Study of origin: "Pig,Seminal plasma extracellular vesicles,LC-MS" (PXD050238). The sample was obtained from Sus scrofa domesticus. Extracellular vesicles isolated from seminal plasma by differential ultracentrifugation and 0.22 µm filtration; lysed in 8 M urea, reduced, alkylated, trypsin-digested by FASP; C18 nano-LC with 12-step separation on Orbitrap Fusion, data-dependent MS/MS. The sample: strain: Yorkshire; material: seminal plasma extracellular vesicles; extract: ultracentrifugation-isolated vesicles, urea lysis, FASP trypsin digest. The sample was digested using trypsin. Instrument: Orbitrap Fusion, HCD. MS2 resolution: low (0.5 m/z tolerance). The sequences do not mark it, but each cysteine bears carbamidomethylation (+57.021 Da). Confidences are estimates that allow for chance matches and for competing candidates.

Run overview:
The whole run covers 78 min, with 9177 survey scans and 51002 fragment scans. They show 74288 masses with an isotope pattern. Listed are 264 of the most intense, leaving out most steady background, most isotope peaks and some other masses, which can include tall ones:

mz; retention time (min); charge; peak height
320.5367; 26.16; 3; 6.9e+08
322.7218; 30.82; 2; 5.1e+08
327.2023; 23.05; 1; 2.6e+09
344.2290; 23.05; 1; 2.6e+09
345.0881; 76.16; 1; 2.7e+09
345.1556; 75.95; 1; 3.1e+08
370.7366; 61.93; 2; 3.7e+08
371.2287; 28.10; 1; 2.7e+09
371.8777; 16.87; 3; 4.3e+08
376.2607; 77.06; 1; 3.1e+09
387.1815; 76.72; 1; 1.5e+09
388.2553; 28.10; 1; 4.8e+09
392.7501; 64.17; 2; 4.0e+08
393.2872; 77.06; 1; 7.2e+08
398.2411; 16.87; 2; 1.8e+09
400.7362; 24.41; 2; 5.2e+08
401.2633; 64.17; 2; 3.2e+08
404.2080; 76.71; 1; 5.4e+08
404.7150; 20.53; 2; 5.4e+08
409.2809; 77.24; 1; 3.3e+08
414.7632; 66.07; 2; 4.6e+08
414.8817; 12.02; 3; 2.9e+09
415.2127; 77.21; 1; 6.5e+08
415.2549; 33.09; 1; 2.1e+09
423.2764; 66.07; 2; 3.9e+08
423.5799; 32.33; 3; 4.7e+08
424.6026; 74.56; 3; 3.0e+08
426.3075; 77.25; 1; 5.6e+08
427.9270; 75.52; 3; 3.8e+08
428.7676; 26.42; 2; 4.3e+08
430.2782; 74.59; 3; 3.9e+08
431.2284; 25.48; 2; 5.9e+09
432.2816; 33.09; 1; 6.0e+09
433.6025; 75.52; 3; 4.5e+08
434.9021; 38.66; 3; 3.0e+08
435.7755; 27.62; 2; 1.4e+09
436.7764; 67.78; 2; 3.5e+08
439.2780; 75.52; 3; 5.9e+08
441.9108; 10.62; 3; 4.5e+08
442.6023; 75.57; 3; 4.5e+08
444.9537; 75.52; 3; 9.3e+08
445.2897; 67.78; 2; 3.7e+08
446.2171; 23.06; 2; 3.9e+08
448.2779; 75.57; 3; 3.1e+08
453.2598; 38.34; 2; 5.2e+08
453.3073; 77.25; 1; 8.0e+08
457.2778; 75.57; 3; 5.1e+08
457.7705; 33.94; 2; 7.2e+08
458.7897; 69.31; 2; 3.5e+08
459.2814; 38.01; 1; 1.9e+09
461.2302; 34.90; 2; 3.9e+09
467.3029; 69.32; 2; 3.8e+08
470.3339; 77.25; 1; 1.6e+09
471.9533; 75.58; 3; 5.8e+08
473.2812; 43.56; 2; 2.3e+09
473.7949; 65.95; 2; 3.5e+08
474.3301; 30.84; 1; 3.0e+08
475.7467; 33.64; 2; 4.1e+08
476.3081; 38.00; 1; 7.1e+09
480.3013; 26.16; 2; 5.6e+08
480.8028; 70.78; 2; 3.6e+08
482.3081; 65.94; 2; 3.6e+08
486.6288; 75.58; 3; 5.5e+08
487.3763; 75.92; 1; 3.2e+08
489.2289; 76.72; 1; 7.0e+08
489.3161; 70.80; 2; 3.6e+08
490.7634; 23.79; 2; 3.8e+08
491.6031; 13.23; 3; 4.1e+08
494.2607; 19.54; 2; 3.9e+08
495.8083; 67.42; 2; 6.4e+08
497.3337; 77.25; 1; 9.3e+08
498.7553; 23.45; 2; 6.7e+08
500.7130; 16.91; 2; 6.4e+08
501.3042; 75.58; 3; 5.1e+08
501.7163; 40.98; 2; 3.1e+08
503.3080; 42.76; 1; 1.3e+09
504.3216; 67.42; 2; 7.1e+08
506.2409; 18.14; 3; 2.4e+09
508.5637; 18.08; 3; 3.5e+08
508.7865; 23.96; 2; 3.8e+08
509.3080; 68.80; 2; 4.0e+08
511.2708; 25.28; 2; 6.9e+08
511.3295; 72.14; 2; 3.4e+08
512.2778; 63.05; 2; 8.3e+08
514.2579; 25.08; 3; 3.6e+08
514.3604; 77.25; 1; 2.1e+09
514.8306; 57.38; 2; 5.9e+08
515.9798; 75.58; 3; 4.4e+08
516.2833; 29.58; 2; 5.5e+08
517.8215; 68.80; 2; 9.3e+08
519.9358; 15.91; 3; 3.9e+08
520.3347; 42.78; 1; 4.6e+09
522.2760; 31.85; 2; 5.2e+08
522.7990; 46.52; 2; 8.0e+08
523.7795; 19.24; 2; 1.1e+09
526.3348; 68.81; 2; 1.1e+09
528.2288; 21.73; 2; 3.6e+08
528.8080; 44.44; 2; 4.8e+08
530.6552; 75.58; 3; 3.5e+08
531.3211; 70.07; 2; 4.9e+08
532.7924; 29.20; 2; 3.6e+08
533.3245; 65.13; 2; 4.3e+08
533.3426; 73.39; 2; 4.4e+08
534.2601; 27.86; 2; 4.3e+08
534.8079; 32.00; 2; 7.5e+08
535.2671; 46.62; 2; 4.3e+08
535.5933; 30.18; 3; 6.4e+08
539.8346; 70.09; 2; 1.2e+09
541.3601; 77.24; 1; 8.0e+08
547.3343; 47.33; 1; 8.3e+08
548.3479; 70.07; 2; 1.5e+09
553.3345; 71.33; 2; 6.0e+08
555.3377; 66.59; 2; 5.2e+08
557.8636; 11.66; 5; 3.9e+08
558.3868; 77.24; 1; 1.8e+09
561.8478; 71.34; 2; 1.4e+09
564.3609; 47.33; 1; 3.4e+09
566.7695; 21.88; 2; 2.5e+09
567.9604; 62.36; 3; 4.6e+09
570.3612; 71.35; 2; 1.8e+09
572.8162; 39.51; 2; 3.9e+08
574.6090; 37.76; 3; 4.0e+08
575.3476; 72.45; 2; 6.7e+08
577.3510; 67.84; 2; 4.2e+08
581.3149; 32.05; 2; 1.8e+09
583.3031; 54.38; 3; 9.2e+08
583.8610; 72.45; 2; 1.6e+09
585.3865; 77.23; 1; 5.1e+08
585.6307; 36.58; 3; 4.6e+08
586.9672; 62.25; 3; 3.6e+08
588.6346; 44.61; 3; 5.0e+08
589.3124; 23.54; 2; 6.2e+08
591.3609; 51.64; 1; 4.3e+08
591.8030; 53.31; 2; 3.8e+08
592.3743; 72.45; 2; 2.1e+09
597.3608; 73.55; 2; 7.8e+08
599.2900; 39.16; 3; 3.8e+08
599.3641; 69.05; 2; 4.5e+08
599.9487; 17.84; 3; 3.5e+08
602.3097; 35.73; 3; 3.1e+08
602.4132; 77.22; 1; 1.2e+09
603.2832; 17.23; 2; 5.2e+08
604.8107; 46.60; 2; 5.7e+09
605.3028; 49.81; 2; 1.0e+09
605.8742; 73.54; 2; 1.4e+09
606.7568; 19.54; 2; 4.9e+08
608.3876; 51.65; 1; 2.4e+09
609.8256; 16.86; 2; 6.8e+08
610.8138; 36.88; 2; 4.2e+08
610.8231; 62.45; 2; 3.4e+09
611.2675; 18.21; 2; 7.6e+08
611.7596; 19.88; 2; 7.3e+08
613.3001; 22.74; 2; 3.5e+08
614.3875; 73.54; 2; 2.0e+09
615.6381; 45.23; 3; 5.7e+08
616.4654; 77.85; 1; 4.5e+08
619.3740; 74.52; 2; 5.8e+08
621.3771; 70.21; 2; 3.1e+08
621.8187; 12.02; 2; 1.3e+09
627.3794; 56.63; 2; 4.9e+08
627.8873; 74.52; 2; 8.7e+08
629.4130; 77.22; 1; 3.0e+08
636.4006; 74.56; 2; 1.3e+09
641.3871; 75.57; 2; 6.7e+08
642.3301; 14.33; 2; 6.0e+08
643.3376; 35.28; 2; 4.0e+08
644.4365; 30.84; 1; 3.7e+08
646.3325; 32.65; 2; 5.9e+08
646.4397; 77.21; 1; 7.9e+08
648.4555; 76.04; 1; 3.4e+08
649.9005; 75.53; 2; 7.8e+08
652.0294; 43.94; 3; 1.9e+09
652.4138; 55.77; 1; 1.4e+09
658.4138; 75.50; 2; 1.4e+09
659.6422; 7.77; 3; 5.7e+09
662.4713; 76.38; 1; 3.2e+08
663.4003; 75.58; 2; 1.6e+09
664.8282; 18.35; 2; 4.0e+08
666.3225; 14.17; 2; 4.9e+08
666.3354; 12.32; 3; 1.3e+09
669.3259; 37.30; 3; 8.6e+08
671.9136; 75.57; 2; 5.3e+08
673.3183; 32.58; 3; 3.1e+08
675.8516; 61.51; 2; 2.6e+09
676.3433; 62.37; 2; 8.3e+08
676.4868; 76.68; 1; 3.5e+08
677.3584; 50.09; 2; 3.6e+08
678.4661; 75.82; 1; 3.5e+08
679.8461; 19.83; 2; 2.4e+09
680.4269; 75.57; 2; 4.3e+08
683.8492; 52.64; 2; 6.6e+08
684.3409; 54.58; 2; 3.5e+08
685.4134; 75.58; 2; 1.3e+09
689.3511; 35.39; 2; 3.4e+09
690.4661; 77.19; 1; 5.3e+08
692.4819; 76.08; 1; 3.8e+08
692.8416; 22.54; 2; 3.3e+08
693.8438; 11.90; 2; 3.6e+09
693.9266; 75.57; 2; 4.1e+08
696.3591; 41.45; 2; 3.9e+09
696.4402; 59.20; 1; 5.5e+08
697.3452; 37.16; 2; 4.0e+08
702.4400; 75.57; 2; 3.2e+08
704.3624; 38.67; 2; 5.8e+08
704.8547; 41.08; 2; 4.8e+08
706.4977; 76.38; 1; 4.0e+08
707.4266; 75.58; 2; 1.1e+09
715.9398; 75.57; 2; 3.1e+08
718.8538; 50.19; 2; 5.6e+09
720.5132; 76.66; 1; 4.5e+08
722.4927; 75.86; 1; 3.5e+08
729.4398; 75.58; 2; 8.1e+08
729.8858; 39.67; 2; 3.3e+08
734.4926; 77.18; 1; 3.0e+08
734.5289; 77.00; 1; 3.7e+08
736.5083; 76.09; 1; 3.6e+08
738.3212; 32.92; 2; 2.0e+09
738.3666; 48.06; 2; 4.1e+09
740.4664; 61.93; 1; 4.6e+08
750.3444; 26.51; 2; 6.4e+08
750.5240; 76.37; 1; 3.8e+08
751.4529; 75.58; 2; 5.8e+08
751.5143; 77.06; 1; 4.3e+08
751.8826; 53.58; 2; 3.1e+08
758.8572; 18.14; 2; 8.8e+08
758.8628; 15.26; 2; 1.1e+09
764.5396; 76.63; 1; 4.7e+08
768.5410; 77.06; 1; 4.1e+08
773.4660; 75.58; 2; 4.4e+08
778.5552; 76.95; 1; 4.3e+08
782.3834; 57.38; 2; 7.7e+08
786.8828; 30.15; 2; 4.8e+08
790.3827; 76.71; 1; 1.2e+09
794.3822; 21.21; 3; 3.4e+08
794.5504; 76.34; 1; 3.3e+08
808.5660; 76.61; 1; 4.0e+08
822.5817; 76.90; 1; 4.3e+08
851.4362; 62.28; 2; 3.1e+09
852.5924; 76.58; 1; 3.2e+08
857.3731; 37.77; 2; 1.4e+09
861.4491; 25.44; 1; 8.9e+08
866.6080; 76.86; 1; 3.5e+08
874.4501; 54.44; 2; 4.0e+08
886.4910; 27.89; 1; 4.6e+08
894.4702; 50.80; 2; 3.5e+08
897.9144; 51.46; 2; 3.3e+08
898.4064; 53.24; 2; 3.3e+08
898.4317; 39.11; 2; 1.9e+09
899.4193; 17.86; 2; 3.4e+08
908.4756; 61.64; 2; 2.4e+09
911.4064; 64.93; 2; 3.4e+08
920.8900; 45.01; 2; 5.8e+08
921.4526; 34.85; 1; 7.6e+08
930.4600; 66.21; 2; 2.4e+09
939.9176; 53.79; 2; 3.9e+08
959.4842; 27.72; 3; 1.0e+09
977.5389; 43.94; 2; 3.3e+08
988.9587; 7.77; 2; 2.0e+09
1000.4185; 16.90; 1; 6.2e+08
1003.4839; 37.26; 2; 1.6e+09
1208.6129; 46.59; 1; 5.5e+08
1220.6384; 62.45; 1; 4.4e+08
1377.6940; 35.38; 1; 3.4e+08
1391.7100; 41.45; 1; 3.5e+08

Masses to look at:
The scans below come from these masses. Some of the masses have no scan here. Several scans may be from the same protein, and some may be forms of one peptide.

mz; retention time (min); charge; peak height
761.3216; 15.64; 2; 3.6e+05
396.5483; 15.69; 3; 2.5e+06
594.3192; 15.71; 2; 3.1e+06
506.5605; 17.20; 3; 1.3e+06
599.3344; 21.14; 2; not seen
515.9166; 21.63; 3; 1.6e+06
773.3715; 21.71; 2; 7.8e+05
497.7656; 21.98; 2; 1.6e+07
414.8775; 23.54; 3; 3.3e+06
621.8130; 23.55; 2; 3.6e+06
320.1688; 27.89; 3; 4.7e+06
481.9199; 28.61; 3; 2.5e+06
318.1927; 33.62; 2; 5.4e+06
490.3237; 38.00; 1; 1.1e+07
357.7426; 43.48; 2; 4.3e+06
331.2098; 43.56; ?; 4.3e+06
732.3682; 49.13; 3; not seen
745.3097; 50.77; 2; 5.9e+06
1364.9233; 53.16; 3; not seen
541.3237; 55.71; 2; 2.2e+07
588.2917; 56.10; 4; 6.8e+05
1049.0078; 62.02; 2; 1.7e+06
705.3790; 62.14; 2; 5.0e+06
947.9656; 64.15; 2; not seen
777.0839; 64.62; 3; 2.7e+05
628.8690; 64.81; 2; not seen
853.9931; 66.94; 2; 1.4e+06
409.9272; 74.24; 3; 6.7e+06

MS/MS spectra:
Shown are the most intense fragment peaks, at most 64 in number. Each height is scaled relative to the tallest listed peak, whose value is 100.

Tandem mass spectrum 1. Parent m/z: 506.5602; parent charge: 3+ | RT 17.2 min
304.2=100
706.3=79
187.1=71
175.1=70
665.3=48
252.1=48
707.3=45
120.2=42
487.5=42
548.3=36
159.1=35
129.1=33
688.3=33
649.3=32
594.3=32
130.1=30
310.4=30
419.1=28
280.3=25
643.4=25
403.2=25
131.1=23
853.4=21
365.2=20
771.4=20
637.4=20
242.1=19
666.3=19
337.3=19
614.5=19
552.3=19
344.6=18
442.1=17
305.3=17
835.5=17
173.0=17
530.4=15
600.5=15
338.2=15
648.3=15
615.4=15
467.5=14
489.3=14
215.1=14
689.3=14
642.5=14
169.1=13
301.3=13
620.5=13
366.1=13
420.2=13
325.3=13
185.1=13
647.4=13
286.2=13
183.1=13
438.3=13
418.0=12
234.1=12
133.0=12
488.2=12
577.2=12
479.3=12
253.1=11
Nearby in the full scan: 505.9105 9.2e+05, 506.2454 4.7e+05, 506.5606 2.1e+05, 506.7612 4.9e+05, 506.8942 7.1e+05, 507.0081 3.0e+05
Leading candidate: GGHINDAFGTEDER
Estimated confidence: very strong
Identified fragments:
* 120.2 = immonium F
* 175.1 = y_1
* 183.1 = b_4²⁺
* 234.1 = b_3-H2O
* 252.1 = b_3
* 286.2 = y_2-H2O
* 304.2 = y_2
* 365.2 = b_4
* 419.1 = y_3
* 479.3 = b_5
* 487.5 = y_13³⁺
* 548.3 = y_4
* 577.2 = y_10²⁺ or b_6-NH3
* 594.3 = b_6
* 649.3 = y_5
* 665.3 = b_7
* 666.3 = b_7 M+1
* 706.3 = y_6
* 707.3 = y_6 M+1
* 853.4 = y_7

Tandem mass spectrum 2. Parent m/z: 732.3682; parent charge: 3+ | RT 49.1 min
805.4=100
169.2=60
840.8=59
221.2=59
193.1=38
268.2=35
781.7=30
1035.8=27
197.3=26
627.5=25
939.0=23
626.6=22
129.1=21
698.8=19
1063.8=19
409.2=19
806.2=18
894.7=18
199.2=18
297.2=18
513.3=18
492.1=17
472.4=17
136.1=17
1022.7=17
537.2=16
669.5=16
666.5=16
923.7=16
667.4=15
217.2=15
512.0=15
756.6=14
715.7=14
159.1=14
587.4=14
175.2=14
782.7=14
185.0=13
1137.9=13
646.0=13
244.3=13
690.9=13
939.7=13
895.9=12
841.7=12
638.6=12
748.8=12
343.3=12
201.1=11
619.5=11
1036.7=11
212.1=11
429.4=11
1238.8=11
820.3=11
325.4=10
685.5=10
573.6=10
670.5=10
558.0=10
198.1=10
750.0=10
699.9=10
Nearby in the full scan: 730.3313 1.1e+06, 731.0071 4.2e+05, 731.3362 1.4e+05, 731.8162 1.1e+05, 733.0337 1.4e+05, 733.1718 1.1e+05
Leading candidate: GYVPVAPICTDKIN[Deamidated]AADYAR
Estimated confidence: strong
Identified fragments:
* 136.1 = immonium Y
* 175.2 = y_1
* 193.1 = a_2
* 221.2 = b_2
* 409.2 = y_3
* 512.0 = y_9²⁺
* 537.2 = y_14³⁺
* 587.4 = b_6 or b_11²⁺
* 666.5 = y_6
* 756.6 = y_13²⁺ or b_14-H2O²⁺
* 781.7 = y_7
* 782.7 = y_7 M+1
* 840.8 = y_15²⁺
* 1022.7 = y_9
* 1238.8 = y_11

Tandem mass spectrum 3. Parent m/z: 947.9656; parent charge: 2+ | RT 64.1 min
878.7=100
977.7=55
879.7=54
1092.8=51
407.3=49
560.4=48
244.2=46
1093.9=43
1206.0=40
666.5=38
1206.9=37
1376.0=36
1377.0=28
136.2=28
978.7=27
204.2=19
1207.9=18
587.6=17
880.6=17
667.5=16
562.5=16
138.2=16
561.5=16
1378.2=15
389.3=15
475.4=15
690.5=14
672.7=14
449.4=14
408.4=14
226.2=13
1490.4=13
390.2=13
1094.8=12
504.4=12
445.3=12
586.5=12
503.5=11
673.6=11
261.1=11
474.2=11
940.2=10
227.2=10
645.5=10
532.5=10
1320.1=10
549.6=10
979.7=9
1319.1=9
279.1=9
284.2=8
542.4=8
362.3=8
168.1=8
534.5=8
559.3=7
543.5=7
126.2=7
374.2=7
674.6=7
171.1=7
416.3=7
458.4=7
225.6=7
Leading candidate: QDYLGLIDVPDSYSGPR
Estimated confidence: very strong
Identified fragments:
* 136.2 = immonium Y
* 226.2 = b_2-H2O
* 244.2 = b_2
* 389.3 = b_3-H2O
* 407.3 = b_3
* 408.4 = b_3 M+1
* 416.3 = y_4
* 503.5 = b_4-NH3
* 549.6 = a_5
* 559.3 = b_5-H2O
* 560.4 = b_5-NH3
* 561.5 = b_5-NH3 M+1
* 562.5 = y_5-NH3
* 666.5 = y_6
* 667.5 = y_6 M+1
* 672.7 = b_6-H2O
* 690.5 = b_6
* 878.7 = y_8
* 879.7 = y_8 M+1
* 977.7 = y_9
* 978.7 = y_9 M+1
* 1092.8 = y_10
* 1093.9 = y_10 M+1
* 1206.0 = y_11
* 1206.9 = y_11 M+1
* 1319.1 = y_12
* 1376.0 = y_13
* 1377.0 = y_13 M+1

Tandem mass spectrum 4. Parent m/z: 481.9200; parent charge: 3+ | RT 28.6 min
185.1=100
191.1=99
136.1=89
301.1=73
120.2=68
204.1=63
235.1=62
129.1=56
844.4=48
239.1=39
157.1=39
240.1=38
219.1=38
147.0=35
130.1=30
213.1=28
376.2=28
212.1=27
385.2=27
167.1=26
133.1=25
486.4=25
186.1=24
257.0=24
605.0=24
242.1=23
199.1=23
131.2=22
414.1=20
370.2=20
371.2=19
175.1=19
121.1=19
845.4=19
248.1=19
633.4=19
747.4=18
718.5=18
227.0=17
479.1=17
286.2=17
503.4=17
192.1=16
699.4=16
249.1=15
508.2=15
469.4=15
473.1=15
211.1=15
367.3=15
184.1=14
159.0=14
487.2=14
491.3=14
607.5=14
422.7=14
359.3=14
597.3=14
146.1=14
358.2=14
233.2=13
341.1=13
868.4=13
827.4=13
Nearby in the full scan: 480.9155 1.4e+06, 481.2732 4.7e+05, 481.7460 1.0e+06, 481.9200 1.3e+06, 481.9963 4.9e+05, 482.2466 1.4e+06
Leading candidate: VLQQMPNFTHTK
Estimated confidence: very strong
Identified fragments:
* 120.2 = immonium F
* 129.1 = y_1-H2O
* 147.0 = y_1
* 185.1 = a_2
* 213.1 = b_2
* 248.1 = y_2
* 341.1 = b_3
* 385.2 = y_3
* 422.7 = y_7²⁺
* 486.4 = y_4
* 633.4 = y_5
* 747.4 = y_6
* 827.4 = y_7-NH3
* 844.4 = y_7
* 845.4 = y_7 M+1

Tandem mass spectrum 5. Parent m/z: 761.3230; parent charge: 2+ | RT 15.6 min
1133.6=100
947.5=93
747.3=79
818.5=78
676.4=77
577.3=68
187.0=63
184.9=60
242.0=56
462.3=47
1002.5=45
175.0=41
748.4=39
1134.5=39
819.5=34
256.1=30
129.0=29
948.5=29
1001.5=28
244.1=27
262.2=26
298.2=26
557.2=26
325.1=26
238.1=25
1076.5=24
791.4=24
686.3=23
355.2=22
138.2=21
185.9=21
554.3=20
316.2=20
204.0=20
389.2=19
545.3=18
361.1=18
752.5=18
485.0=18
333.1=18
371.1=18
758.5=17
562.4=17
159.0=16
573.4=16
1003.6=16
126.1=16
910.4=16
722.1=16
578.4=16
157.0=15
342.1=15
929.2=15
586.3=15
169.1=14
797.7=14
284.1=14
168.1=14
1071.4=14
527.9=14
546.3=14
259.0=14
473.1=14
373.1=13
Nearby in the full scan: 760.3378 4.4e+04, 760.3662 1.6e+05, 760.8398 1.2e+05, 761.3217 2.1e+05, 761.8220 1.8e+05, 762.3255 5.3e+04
Leading candidate: DSGEGEEAAVDEASR
Estimated confidence: very strong
Identified fragments:
* 175.0 = a_2 or y_1
* 242.0 = b_3-H2O
* 262.2 = y_2
* 333.1 = y_3
* 361.1 = a_4
* 371.1 = b_4-H2O
* 389.2 = b_4
* 462.3 = y_4
* 557.2 = b_6-H2O
* 577.3 = y_5
* 578.4 = y_5 M+1
* 676.4 = y_6
* 686.3 = b_7-H2O
* 747.3 = y_7
* 748.4 = y_7 M+1
* 752.5 = precursor-H2O²⁺
* 818.5 = y_8
* 819.5 = y_8 M+1
* 947.5 = y_9
* 948.5 = y_9 M+1
* 1076.5 = y_10
* 1133.6 = y_11
* 1134.5 = y_11 M+1

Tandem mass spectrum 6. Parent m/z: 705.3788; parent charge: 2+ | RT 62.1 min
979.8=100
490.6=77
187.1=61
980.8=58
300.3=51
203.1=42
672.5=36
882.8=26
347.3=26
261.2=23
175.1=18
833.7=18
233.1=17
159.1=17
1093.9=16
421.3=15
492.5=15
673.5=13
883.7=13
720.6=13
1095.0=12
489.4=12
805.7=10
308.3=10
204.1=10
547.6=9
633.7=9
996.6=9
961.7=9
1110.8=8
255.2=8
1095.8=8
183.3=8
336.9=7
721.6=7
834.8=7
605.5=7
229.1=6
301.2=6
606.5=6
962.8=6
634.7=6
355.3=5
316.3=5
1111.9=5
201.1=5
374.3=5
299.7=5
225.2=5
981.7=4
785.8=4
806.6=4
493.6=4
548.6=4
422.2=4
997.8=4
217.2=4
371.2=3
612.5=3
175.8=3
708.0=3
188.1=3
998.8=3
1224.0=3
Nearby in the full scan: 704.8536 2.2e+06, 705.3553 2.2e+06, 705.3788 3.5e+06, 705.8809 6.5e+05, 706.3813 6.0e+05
Leading candidate: SVLMPPIPLDGDR
Estimated confidence: very strong
Identified fragments:
* 159.1 = a_2
* 175.1 = y_1
* 187.1 = b_2
* 300.3 = b_3
* 336.9 = y_6²⁺
* 347.3 = y_3
* 490.6 = y_9²⁺
* 612.5 = y_11²⁺
* 672.5 = y_6
* 673.5 = y_6 M+1
* 720.6 = b_7-H2O
* 721.6 = b_7-H2O M+1
* 882.8 = y_8
* 883.7 = y_8 M+1
* 979.8 = y_9
* 980.8 = y_9 M+1
* 1110.8 = y_10
* 1111.9 = y_10 M+1

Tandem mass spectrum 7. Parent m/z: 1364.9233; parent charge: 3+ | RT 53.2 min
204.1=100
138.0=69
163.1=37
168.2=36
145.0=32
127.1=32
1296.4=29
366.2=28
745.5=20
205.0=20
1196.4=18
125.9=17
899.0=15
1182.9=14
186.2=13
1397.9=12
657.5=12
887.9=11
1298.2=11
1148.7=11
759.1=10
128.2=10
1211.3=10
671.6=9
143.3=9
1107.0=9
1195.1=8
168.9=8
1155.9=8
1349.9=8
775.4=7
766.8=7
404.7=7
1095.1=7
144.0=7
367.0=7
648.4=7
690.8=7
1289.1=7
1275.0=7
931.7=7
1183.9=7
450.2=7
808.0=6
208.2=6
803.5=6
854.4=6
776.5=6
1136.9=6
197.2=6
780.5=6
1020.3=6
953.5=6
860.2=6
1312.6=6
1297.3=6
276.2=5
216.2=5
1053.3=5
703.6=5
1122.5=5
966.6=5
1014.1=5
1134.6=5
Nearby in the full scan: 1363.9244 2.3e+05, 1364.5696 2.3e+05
Leading candidate: no peptide assigned

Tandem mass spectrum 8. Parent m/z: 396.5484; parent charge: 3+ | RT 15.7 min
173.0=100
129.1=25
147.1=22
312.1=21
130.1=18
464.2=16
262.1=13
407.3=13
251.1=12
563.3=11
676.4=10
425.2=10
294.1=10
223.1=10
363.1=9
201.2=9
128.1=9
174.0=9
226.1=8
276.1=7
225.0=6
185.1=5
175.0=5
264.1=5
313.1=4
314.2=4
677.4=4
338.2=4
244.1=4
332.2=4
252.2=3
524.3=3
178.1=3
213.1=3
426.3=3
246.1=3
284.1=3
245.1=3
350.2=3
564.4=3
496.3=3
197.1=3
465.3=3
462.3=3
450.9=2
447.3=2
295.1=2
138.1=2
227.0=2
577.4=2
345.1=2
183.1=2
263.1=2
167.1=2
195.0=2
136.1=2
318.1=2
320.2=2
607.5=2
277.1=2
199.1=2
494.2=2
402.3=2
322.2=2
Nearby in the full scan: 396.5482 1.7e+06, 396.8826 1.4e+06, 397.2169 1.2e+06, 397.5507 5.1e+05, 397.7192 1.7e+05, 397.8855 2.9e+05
Leading candidate: SLSSHLVTTDK
Estimated confidence: very strong
Identified fragments:
* 129.1 = y_1-H2O
* 147.1 = y_1
* 173.0 = a_2
* 183.1 = b_2-H2O
* 201.2 = b_2
* 244.1 = y_2-H2O
* 262.1 = y_2
* 363.1 = y_3
* 407.3 = y_7²⁺
* 464.2 = y_4
* 465.3 = y_4 M+1
* 563.3 = y_5
* 564.4 = y_5 M+1
* 676.4 = y_6
* 677.4 = y_6 M+1

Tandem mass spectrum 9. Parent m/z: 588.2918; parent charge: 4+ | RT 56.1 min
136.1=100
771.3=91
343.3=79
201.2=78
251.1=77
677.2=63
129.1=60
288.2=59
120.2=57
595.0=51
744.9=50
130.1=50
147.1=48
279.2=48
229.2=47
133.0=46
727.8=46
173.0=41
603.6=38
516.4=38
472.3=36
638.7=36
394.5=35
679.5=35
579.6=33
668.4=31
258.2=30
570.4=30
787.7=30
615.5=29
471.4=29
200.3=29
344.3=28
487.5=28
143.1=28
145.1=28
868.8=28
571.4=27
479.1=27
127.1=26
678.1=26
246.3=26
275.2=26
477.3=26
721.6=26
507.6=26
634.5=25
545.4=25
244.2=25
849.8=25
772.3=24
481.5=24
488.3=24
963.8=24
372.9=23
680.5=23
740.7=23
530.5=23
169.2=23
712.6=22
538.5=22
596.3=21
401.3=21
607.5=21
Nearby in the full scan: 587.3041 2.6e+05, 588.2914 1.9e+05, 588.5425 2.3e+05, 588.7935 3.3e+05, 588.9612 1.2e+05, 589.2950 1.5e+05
Leading candidate: DGN[Deamidated]IDYMSTFQDLHIQKPVK
Estimated confidence: strong
Identified fragments:
* 120.2 = immonium F
* 136.1 = immonium Y
* 145.1 = a_2
* 147.1 = y_1
* 173.0 = b_2
* 246.3 = y_2
* 288.2 = b_3
* 343.3 = y_3
* 401.3 = b_4
* 471.4 = y_4
* 516.4 = b_5
* 603.6 = y_10²⁺
* 677.2 = y_11²⁺
* 679.5 = b_6
* 712.6 = y_6
* 727.8 = y_12²⁺
* 771.3 = y_13²⁺
* 849.8 = y_7

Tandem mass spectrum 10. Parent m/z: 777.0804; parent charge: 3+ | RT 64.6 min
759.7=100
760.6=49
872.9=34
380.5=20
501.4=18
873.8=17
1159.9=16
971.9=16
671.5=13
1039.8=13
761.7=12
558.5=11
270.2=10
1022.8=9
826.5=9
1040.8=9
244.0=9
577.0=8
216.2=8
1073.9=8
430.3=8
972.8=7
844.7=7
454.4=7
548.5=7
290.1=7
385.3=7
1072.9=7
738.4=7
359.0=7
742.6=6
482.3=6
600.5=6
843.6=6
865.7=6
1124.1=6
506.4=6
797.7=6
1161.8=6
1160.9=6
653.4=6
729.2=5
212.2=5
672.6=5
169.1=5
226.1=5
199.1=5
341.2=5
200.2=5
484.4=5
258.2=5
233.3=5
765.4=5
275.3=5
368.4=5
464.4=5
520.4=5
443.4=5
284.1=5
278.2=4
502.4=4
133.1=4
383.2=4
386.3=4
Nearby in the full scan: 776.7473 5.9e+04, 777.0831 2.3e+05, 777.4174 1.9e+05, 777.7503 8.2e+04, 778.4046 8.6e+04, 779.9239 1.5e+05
Leading candidate: no peptide assigned

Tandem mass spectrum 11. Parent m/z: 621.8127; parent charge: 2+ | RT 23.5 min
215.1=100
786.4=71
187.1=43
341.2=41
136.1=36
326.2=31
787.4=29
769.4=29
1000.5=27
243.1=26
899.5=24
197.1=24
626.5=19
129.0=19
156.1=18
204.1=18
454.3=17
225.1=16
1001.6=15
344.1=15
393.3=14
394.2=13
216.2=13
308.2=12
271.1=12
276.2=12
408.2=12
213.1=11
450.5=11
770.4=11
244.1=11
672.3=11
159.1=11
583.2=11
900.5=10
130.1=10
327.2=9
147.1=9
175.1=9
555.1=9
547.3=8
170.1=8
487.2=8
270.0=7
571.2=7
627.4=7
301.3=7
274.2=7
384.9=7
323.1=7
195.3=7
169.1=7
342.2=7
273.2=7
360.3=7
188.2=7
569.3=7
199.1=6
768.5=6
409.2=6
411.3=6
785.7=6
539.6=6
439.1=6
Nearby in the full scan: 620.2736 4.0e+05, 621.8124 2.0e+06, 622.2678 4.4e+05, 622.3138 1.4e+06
Leading candidate: EITICGDLHGK
Estimated confidence: very strong
Identified fragments:
* 129.0 = y_1-H2O
* 147.1 = y_1
* 187.1 = y_2-NH3
* 204.1 = y_2
* 215.1 = a_2
* 225.1 = b_2-H2O
* 243.1 = b_2
* 323.1 = y_3-H2O
* 326.2 = b_3-H2O
* 341.2 = y_3
* 344.1 = b_3
* 450.5 = y_8²⁺
* 454.3 = y_4
* 569.3 = y_5
* 626.5 = y_6
* 627.4 = y_6 M+1
* 768.5 = y_7-H2O
* 769.4 = y_7-NH3
* 770.4 = y_7-NH3 M+1
* 786.4 = y_7
* 787.4 = y_7 M+1
* 899.5 = y_8
* 900.5 = y_8 M+1
* 1000.5 = y_9
* 1001.6 = y_9 M+1

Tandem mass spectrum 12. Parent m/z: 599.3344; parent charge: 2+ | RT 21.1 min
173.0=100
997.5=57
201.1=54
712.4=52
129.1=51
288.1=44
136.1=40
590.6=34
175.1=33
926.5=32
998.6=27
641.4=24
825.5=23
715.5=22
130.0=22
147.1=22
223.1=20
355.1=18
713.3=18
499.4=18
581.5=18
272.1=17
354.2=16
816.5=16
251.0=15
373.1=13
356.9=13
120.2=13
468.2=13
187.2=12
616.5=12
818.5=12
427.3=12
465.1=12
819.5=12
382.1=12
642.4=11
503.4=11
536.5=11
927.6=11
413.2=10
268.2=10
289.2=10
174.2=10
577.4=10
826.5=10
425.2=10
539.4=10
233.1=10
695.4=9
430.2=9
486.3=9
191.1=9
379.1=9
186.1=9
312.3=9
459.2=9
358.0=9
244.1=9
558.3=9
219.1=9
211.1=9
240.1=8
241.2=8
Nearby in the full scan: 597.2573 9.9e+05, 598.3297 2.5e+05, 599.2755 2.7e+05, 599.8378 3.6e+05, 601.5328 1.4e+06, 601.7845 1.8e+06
Leading candidate: TVATIATHDLR
Estimated confidence: very strong
Identified fragments:
* 173.0 = a_2
* 175.1 = y_1
* 201.1 = b_2
* 244.1 = a_3
* 272.1 = b_3
* 288.1 = y_2
* 355.1 = b_4-H2O
* 356.9 = y_6²⁺
* 373.1 = b_4
* 413.2 = y_7²⁺
* 468.2 = b_5-H2O
* 486.3 = b_5
* 499.4 = y_9²⁺
* 590.6 = precursor-H2O²⁺
* 641.4 = y_5
* 642.4 = y_5 M+1
* 712.4 = y_6
* 713.3 = y_6 M+1
* 825.5 = y_7
* 826.5 = y_7 M+1
* 926.5 = y_8
* 927.6 = y_8 M+1
* 997.5 = y_9
* 998.6 = y_9 M+1

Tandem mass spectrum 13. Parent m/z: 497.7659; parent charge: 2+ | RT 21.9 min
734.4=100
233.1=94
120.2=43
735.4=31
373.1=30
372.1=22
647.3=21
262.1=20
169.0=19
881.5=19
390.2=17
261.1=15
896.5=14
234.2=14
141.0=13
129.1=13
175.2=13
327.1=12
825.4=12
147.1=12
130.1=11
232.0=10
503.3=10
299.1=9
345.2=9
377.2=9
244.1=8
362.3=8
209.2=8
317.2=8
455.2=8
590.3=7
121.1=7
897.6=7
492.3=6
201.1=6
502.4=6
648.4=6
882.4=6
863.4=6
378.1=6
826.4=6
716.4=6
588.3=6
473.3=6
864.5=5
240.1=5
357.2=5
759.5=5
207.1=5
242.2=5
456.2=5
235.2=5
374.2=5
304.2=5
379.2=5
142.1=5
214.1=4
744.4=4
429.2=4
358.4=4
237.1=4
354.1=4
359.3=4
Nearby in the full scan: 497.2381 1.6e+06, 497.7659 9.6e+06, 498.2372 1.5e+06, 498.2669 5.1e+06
Leading candidate: LFSGSIQDK
Estimated confidence: very strong
Identified fragments:
* 120.2 = immonium F
* 129.1 = y_1-H2O
* 147.1 = y_1
* 233.1 = a_2
* 261.1 = b_2
* 262.1 = y_2
* 372.1 = y_3-H2O
* 373.1 = y_3-NH3
* 374.2 = y_3-NH3 M+1
* 377.2 = a_4
* 390.2 = y_3
* 492.3 = b_5
* 503.3 = y_4
* 590.3 = y_5
* 647.3 = y_6
* 648.4 = y_6 M+1
* 734.4 = y_7
* 735.4 = y_7 M+1
* 863.4 = y_8-H2O
* 881.5 = y_8
* 882.4 = y_8 M+1

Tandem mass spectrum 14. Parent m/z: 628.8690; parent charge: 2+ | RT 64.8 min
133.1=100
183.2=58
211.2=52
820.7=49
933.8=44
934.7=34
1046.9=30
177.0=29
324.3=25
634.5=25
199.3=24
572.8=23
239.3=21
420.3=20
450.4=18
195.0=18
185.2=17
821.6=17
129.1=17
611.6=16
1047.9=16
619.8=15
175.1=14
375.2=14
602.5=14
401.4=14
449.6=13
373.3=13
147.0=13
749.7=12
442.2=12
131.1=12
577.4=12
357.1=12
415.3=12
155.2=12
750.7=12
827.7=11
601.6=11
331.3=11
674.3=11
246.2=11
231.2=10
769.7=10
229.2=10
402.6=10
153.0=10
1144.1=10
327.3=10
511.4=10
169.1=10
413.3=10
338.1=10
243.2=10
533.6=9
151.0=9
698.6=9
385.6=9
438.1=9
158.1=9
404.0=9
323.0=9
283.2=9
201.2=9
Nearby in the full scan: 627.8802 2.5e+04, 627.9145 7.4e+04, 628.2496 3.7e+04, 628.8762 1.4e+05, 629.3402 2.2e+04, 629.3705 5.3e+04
Leading candidate: LPLLADTLCLK
Estimated confidence: very strong
Identified fragments:
* 183.2 = a_2
* 211.2 = b_2
* 324.3 = b_3
* 420.3 = y_3
* 533.6 = y_4
* 634.5 = y_5
* 820.7 = y_7
* 821.6 = y_7 M+1
* 933.8 = y_8

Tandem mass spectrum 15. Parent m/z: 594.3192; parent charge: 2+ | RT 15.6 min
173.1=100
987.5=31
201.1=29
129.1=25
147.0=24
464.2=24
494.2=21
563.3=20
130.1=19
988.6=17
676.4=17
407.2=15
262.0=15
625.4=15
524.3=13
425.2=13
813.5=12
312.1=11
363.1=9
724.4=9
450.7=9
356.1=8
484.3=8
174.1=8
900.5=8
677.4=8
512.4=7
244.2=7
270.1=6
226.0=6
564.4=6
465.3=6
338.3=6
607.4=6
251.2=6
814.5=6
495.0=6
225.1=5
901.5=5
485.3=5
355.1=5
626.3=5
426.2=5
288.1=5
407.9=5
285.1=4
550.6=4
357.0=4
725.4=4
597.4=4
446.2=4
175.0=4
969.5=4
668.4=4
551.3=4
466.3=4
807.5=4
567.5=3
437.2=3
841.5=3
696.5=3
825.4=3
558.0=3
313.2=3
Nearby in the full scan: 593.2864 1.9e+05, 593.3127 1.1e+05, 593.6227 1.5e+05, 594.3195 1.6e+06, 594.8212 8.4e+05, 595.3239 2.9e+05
The same neutral mass as scan 8, at another charge and at about the same time. The peaks in common include scan 8's b_2, y_1, y_2, y_3, y_4, y_5, y_6 and y_7²⁺.
Leading candidate: SLSSHLVTTDK
Estimated confidence: very strong
Identified fragments:
* 129.1 = y_1-H2O
* 147.0 = y_1
* 173.1 = a_2
* 201.1 = b_2
* 244.2 = y_2-H2O
* 262.0 = y_2
* 270.1 = b_3-H2O
* 288.1 = b_3
* 363.1 = y_3
* 407.2 = y_7²⁺
* 446.2 = y_4-H2O
* 450.7 = y_8²⁺
* 464.2 = y_4
* 465.3 = y_4 M+1
* 484.3 = a_5
* 494.2 = b_5-H2O or y_9²⁺
* 563.3 = y_5
* 564.4 = y_5 M+1
* 607.4 = b_6-H2O
* 625.4 = b_6
* 626.3 = b_6 M+1
* 676.4 = y_6
* 677.4 = y_6 M+1
* 724.4 = b_7
* 725.4 = b_7 M+1
* 807.5 = b_8-H2O
* 813.5 = y_7
* 814.5 = y_7 M+1
* 825.4 = b_8
* 900.5 = y_8
* 901.5 = y_8 M+1
* 969.5 = y_9-H2O
* 987.5 = y_9
* 988.6 = y_9 M+1

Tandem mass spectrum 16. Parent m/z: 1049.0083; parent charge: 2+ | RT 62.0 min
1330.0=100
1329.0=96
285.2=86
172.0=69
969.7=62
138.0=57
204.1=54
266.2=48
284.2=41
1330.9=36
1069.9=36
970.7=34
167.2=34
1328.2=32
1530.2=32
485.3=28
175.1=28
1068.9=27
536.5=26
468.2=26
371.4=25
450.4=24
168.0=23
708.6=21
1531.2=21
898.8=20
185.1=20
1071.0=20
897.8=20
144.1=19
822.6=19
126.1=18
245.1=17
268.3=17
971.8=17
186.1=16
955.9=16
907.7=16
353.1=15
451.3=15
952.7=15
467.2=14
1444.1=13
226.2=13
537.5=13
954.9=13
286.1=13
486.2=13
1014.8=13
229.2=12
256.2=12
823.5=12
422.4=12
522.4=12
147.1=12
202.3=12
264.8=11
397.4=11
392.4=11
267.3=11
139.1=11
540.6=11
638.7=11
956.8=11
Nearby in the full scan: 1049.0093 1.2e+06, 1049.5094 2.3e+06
Leading candidate: NGLPSVSNPYVFNGDFVDR
Estimated confidence: very strong
Identified fragments:
* 144.1 = a_2
* 172.0 = b_2
* 175.1 = y_1
* 268.3 = b_3-NH3
* 285.2 = b_3
* 371.4 = y_3-H2O
* 536.5 = y_4
* 540.6 = a_6
* 638.7 = b_7-NH3
* 708.6 = y_6
* 822.6 = y_7
* 823.5 = y_7 M+1
* 969.7 = y_8
* 970.7 = y_8 M+1
* 1068.9 = y_9
* 1329.0 = y_11
* 1330.0 = y_11 M+1
* 1530.2 = y_13
* 1531.2 = y_13 M+1

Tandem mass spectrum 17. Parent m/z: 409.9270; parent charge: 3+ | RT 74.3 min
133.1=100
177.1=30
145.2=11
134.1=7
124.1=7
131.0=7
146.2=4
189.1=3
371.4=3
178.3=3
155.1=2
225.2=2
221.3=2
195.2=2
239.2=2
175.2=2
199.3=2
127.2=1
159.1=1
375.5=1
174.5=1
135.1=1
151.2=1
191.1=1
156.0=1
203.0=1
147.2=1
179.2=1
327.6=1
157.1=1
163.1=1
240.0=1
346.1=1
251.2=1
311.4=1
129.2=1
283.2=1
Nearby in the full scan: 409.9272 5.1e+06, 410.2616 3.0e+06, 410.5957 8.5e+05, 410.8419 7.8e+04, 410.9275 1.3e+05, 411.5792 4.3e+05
Leading candidate: unknown

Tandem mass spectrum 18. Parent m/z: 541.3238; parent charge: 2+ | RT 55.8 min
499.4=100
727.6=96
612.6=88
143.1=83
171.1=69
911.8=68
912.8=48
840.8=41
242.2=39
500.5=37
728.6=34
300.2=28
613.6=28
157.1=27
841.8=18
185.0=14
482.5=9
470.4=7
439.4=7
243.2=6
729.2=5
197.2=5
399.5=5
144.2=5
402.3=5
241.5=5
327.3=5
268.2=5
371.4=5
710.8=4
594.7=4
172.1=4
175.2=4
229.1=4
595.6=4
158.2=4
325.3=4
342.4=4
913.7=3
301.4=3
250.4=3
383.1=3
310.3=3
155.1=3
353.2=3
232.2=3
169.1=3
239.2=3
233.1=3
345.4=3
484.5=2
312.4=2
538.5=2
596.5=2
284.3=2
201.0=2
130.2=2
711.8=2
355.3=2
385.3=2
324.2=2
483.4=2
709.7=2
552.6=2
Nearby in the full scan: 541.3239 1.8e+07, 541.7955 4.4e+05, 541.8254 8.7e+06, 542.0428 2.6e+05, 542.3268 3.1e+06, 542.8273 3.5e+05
Leading candidate: AVAIDLPGLGR
Estimated confidence: very strong
Identified fragments:
* 143.1 = a_2
* 157.1 = y_1-H2O
* 171.1 = b_2
* 175.2 = y_1
* 232.2 = y_2
* 242.2 = b_3
* 345.4 = y_3
* 355.3 = b_4
* 385.3 = y_4-NH3
* 402.3 = y_4
* 470.4 = b_5
* 482.5 = y_5-NH3
* 483.4 = y_5-NH3 M+1
* 499.4 = y_5
* 500.5 = y_5 M+1
* 612.6 = y_6
* 613.6 = y_6 M+1
* 727.6 = y_7
* 728.6 = y_7 M+1
* 840.8 = y_8
* 841.8 = y_8 M+1
* 911.8 = y_9
* 912.8 = y_9 M+1

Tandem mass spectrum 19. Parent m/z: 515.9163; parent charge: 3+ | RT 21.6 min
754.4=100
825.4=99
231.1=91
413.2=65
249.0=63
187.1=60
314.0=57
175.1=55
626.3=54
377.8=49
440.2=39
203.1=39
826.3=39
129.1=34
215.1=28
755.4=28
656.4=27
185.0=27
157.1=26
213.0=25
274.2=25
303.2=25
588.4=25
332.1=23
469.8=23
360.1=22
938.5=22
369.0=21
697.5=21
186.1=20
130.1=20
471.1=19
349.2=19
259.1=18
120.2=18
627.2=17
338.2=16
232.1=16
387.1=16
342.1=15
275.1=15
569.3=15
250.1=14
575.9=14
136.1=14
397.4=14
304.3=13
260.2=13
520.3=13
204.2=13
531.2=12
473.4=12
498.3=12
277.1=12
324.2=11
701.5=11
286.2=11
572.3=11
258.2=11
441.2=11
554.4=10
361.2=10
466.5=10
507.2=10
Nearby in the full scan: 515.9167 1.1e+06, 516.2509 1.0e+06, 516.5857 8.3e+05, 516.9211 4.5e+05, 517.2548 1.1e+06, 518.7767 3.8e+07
Leading candidate: EFTETLAGAGEHQR
Estimated confidence: very strong
Identified fragments:
* 157.1 = y_1-H2O
* 175.1 = y_1
* 249.0 = a_2
* 259.1 = b_2-H2O
* 277.1 = b_2
* 286.2 = y_2-NH3
* 303.2 = y_2
* 349.2 = y_6²⁺
* 360.1 = b_3-H2O
* 377.8 = y_7²⁺
* 413.2 = y_8²⁺
* 440.2 = y_3
* 441.2 = y_3 M+1
* 469.8 = y_9²⁺
* 507.2 = b_4
* 520.3 = y_10²⁺
* 569.3 = y_4
* 626.3 = y_5
* 627.2 = y_5 M+1
* 697.5 = y_6
* 754.4 = y_7
* 755.4 = y_7 M+1
* 825.4 = y_8
* 826.3 = y_8 M+1
* 938.5 = y_9

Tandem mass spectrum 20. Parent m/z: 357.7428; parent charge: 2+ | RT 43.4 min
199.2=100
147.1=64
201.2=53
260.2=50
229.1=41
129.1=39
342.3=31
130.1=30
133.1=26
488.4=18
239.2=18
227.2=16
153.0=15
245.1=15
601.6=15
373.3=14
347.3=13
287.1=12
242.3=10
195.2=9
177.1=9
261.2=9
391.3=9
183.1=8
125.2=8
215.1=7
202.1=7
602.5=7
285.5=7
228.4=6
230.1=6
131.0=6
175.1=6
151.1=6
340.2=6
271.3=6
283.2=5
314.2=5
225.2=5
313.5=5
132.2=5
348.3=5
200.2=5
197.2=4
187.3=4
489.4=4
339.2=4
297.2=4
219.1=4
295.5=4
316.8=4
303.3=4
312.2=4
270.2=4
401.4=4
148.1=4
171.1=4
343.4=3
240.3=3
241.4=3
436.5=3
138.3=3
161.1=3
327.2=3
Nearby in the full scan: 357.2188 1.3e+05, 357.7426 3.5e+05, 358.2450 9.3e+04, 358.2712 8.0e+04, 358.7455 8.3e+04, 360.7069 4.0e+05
Leading candidate: TVLVGLL
Estimated confidence: strong
Identified fragments:
* 183.1 = b_2-H2O
* 201.2 = b_2
* 227.2 = y_2-H2O
* 245.1 = y_2
* 314.2 = b_3

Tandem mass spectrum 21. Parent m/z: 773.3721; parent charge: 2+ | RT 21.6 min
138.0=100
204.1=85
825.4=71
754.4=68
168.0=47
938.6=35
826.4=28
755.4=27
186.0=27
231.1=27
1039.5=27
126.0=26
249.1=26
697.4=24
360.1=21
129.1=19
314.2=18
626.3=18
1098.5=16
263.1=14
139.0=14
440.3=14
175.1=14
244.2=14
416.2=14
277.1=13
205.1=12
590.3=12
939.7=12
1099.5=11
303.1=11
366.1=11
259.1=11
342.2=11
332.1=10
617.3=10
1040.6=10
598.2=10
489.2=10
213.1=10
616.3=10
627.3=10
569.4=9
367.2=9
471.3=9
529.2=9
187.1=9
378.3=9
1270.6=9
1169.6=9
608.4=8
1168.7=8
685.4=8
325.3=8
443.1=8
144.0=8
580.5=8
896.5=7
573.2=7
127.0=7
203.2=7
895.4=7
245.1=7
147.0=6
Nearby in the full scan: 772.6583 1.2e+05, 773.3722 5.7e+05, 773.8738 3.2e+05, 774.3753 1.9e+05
Same neutral mass as scan 19, at another charge and at about the same time. Shared peaks include scan 19's y_2, y_3, y_4, y_5, y_6, y_7, y_8 and y_9.
Leading candidate: EFTETLAGAGEHQR
Estimated confidence: very strong
Identified fragments:
* 175.1 = y_1
* 249.1 = a_2
* 259.1 = b_2-H2O
* 277.1 = b_2
* 303.1 = y_2
* 360.1 = b_3-H2O
* 378.3 = b_3
* 440.3 = y_3
* 489.2 = b_4-H2O
* 569.4 = y_4
* 580.5 = a_5
* 590.3 = b_5-H2O
* 608.4 = b_5 or y_5-H2O
* 626.3 = y_5
* 627.3 = y_5 M+1
* 697.4 = y_6
* 754.4 = y_7
* 755.4 = y_7 M+1
* 825.4 = y_8
* 826.4 = y_8 M+1
* 938.6 = y_9
* 939.7 = y_9 M+1
* 1039.5 = y_10
* 1040.6 = y_10 M+1
* 1168.7 = y_11

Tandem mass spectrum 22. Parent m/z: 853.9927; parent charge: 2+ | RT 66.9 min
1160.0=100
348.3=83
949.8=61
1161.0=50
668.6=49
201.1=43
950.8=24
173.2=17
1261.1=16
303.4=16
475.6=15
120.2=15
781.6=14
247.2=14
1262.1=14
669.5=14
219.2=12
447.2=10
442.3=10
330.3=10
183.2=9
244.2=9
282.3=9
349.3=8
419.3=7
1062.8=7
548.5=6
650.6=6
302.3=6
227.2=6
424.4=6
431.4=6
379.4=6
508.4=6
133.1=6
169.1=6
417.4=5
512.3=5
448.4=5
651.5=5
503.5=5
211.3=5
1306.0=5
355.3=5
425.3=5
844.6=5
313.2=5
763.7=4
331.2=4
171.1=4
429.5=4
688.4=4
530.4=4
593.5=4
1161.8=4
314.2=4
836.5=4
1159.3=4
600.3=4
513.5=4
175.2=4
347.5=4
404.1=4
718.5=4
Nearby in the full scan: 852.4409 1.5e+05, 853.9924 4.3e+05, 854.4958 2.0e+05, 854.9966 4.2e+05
Leading candidate: SIFVTPLPALPEPTPK
Estimated confidence: very strong
Identified fragments:
* 120.2 = immonium F
* 173.2 = a_2
* 183.2 = b_2-H2O
* 201.1 = b_2
* 227.2 = y_2-NH3
* 244.2 = y_2
* 330.3 = b_3-H2O
* 348.3 = b_3
* 419.3 = a_4
* 424.4 = y_4-H2O
* 429.5 = b_4-H2O
* 442.3 = y_4
* 447.2 = b_4
* 475.6 = y_9²⁺
* 530.4 = b_5-H2O
* 548.5 = b_5
* 668.6 = y_6
* 669.5 = y_6 M+1
* 781.6 = y_7
* 949.8 = y_9
* 950.8 = y_9 M+1
* 1062.8 = y_10
* 1160.0 = y_11
* 1161.0 = y_11 M+1
* 1261.1 = y_12
* 1262.1 = y_12 M+1

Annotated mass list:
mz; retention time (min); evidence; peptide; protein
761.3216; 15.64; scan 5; DSGEGEEAAVDEASR; Leucine-rich repeat-containing protein 47 (A0A8D1ZCI9)
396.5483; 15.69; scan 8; SLSSHLVTTDK; PPEF1
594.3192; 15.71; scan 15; SLSSHLVTTDK; PPEF1
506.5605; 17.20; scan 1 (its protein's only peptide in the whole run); GGHINDAFGTEDER; CLTRN (rests on one peptide)
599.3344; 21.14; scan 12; TVATIATHDLR; Leucine-rich repeat-containing protein 47 (A0A8D1ZCI9)
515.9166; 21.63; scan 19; EFTETLAGAGEHQR; SHMT1
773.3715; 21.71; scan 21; EFTETLAGAGEHQR; SHMT1
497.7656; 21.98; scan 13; LFSGSIQDK; PPEF1
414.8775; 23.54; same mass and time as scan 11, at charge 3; EITICGDLHGK; PPEF1
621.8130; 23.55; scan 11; EITICGDLHGK; PPEF1
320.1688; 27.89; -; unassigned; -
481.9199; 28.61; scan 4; VLQQMPNFTHTK; PPEF1
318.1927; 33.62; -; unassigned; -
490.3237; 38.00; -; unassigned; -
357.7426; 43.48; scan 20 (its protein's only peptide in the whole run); TVLVGLL; YWHAB (rests on one peptide)
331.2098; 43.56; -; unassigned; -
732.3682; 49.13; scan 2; GYVPVAPICTDKIN[Deamidated]AADYAR; ABHD14B
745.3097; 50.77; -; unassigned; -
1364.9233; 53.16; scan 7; unassigned; -
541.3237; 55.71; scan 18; AVAIDLPGLGR; ABHD14B
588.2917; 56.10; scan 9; DGN[Deamidated]IDYMSTFQDLHIQKPVK; PPEF1
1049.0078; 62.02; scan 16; NGLPSVSNPYVFNGDFVDR; PPEF1
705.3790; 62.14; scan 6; SVLMPPIPLDGDR; PPEF1
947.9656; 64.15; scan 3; QDYLGLIDVPDSYSGPR; PPEF1
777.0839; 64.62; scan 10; unassigned; -
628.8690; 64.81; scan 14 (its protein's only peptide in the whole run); LPLLADTLCLK; Rho guanine nucleotide exchange factor 16 (A0A8D1HNZ2) (rests on one peptide)
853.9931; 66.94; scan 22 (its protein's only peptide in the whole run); SIFVTPLPALPEPTPK; Beta-galactosidase (A0A8D1E670) (rests on one peptide)
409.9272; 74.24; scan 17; unassigned; -

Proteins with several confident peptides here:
- Scans 2 and 18: 2 peptides of Putative protein-lysine deacylase ABHD14B (ABHD14B, A0A4X1SEA1). These scans cover residues 64-74 and 129-148 of its 209 residues.
- Scans 3, 4, 6, 8, 9, 11, 13, 15 and 16: 8 peptides of Serine/threonine-protein phosphatase with EF-hands (PPEF1, A0A8D1HS82). These scans cover residues 85-93, 97-113, 151-162, 168-178, 189-207, 309-321 and 524-554 of its 652 residues.
- Scans 5 and 12: 2 peptides of Leucine-rich repeat-containing protein 47 (A0A8D1ZCI9). These scans cover residues 292-306 and 371-381 of its 583 residues.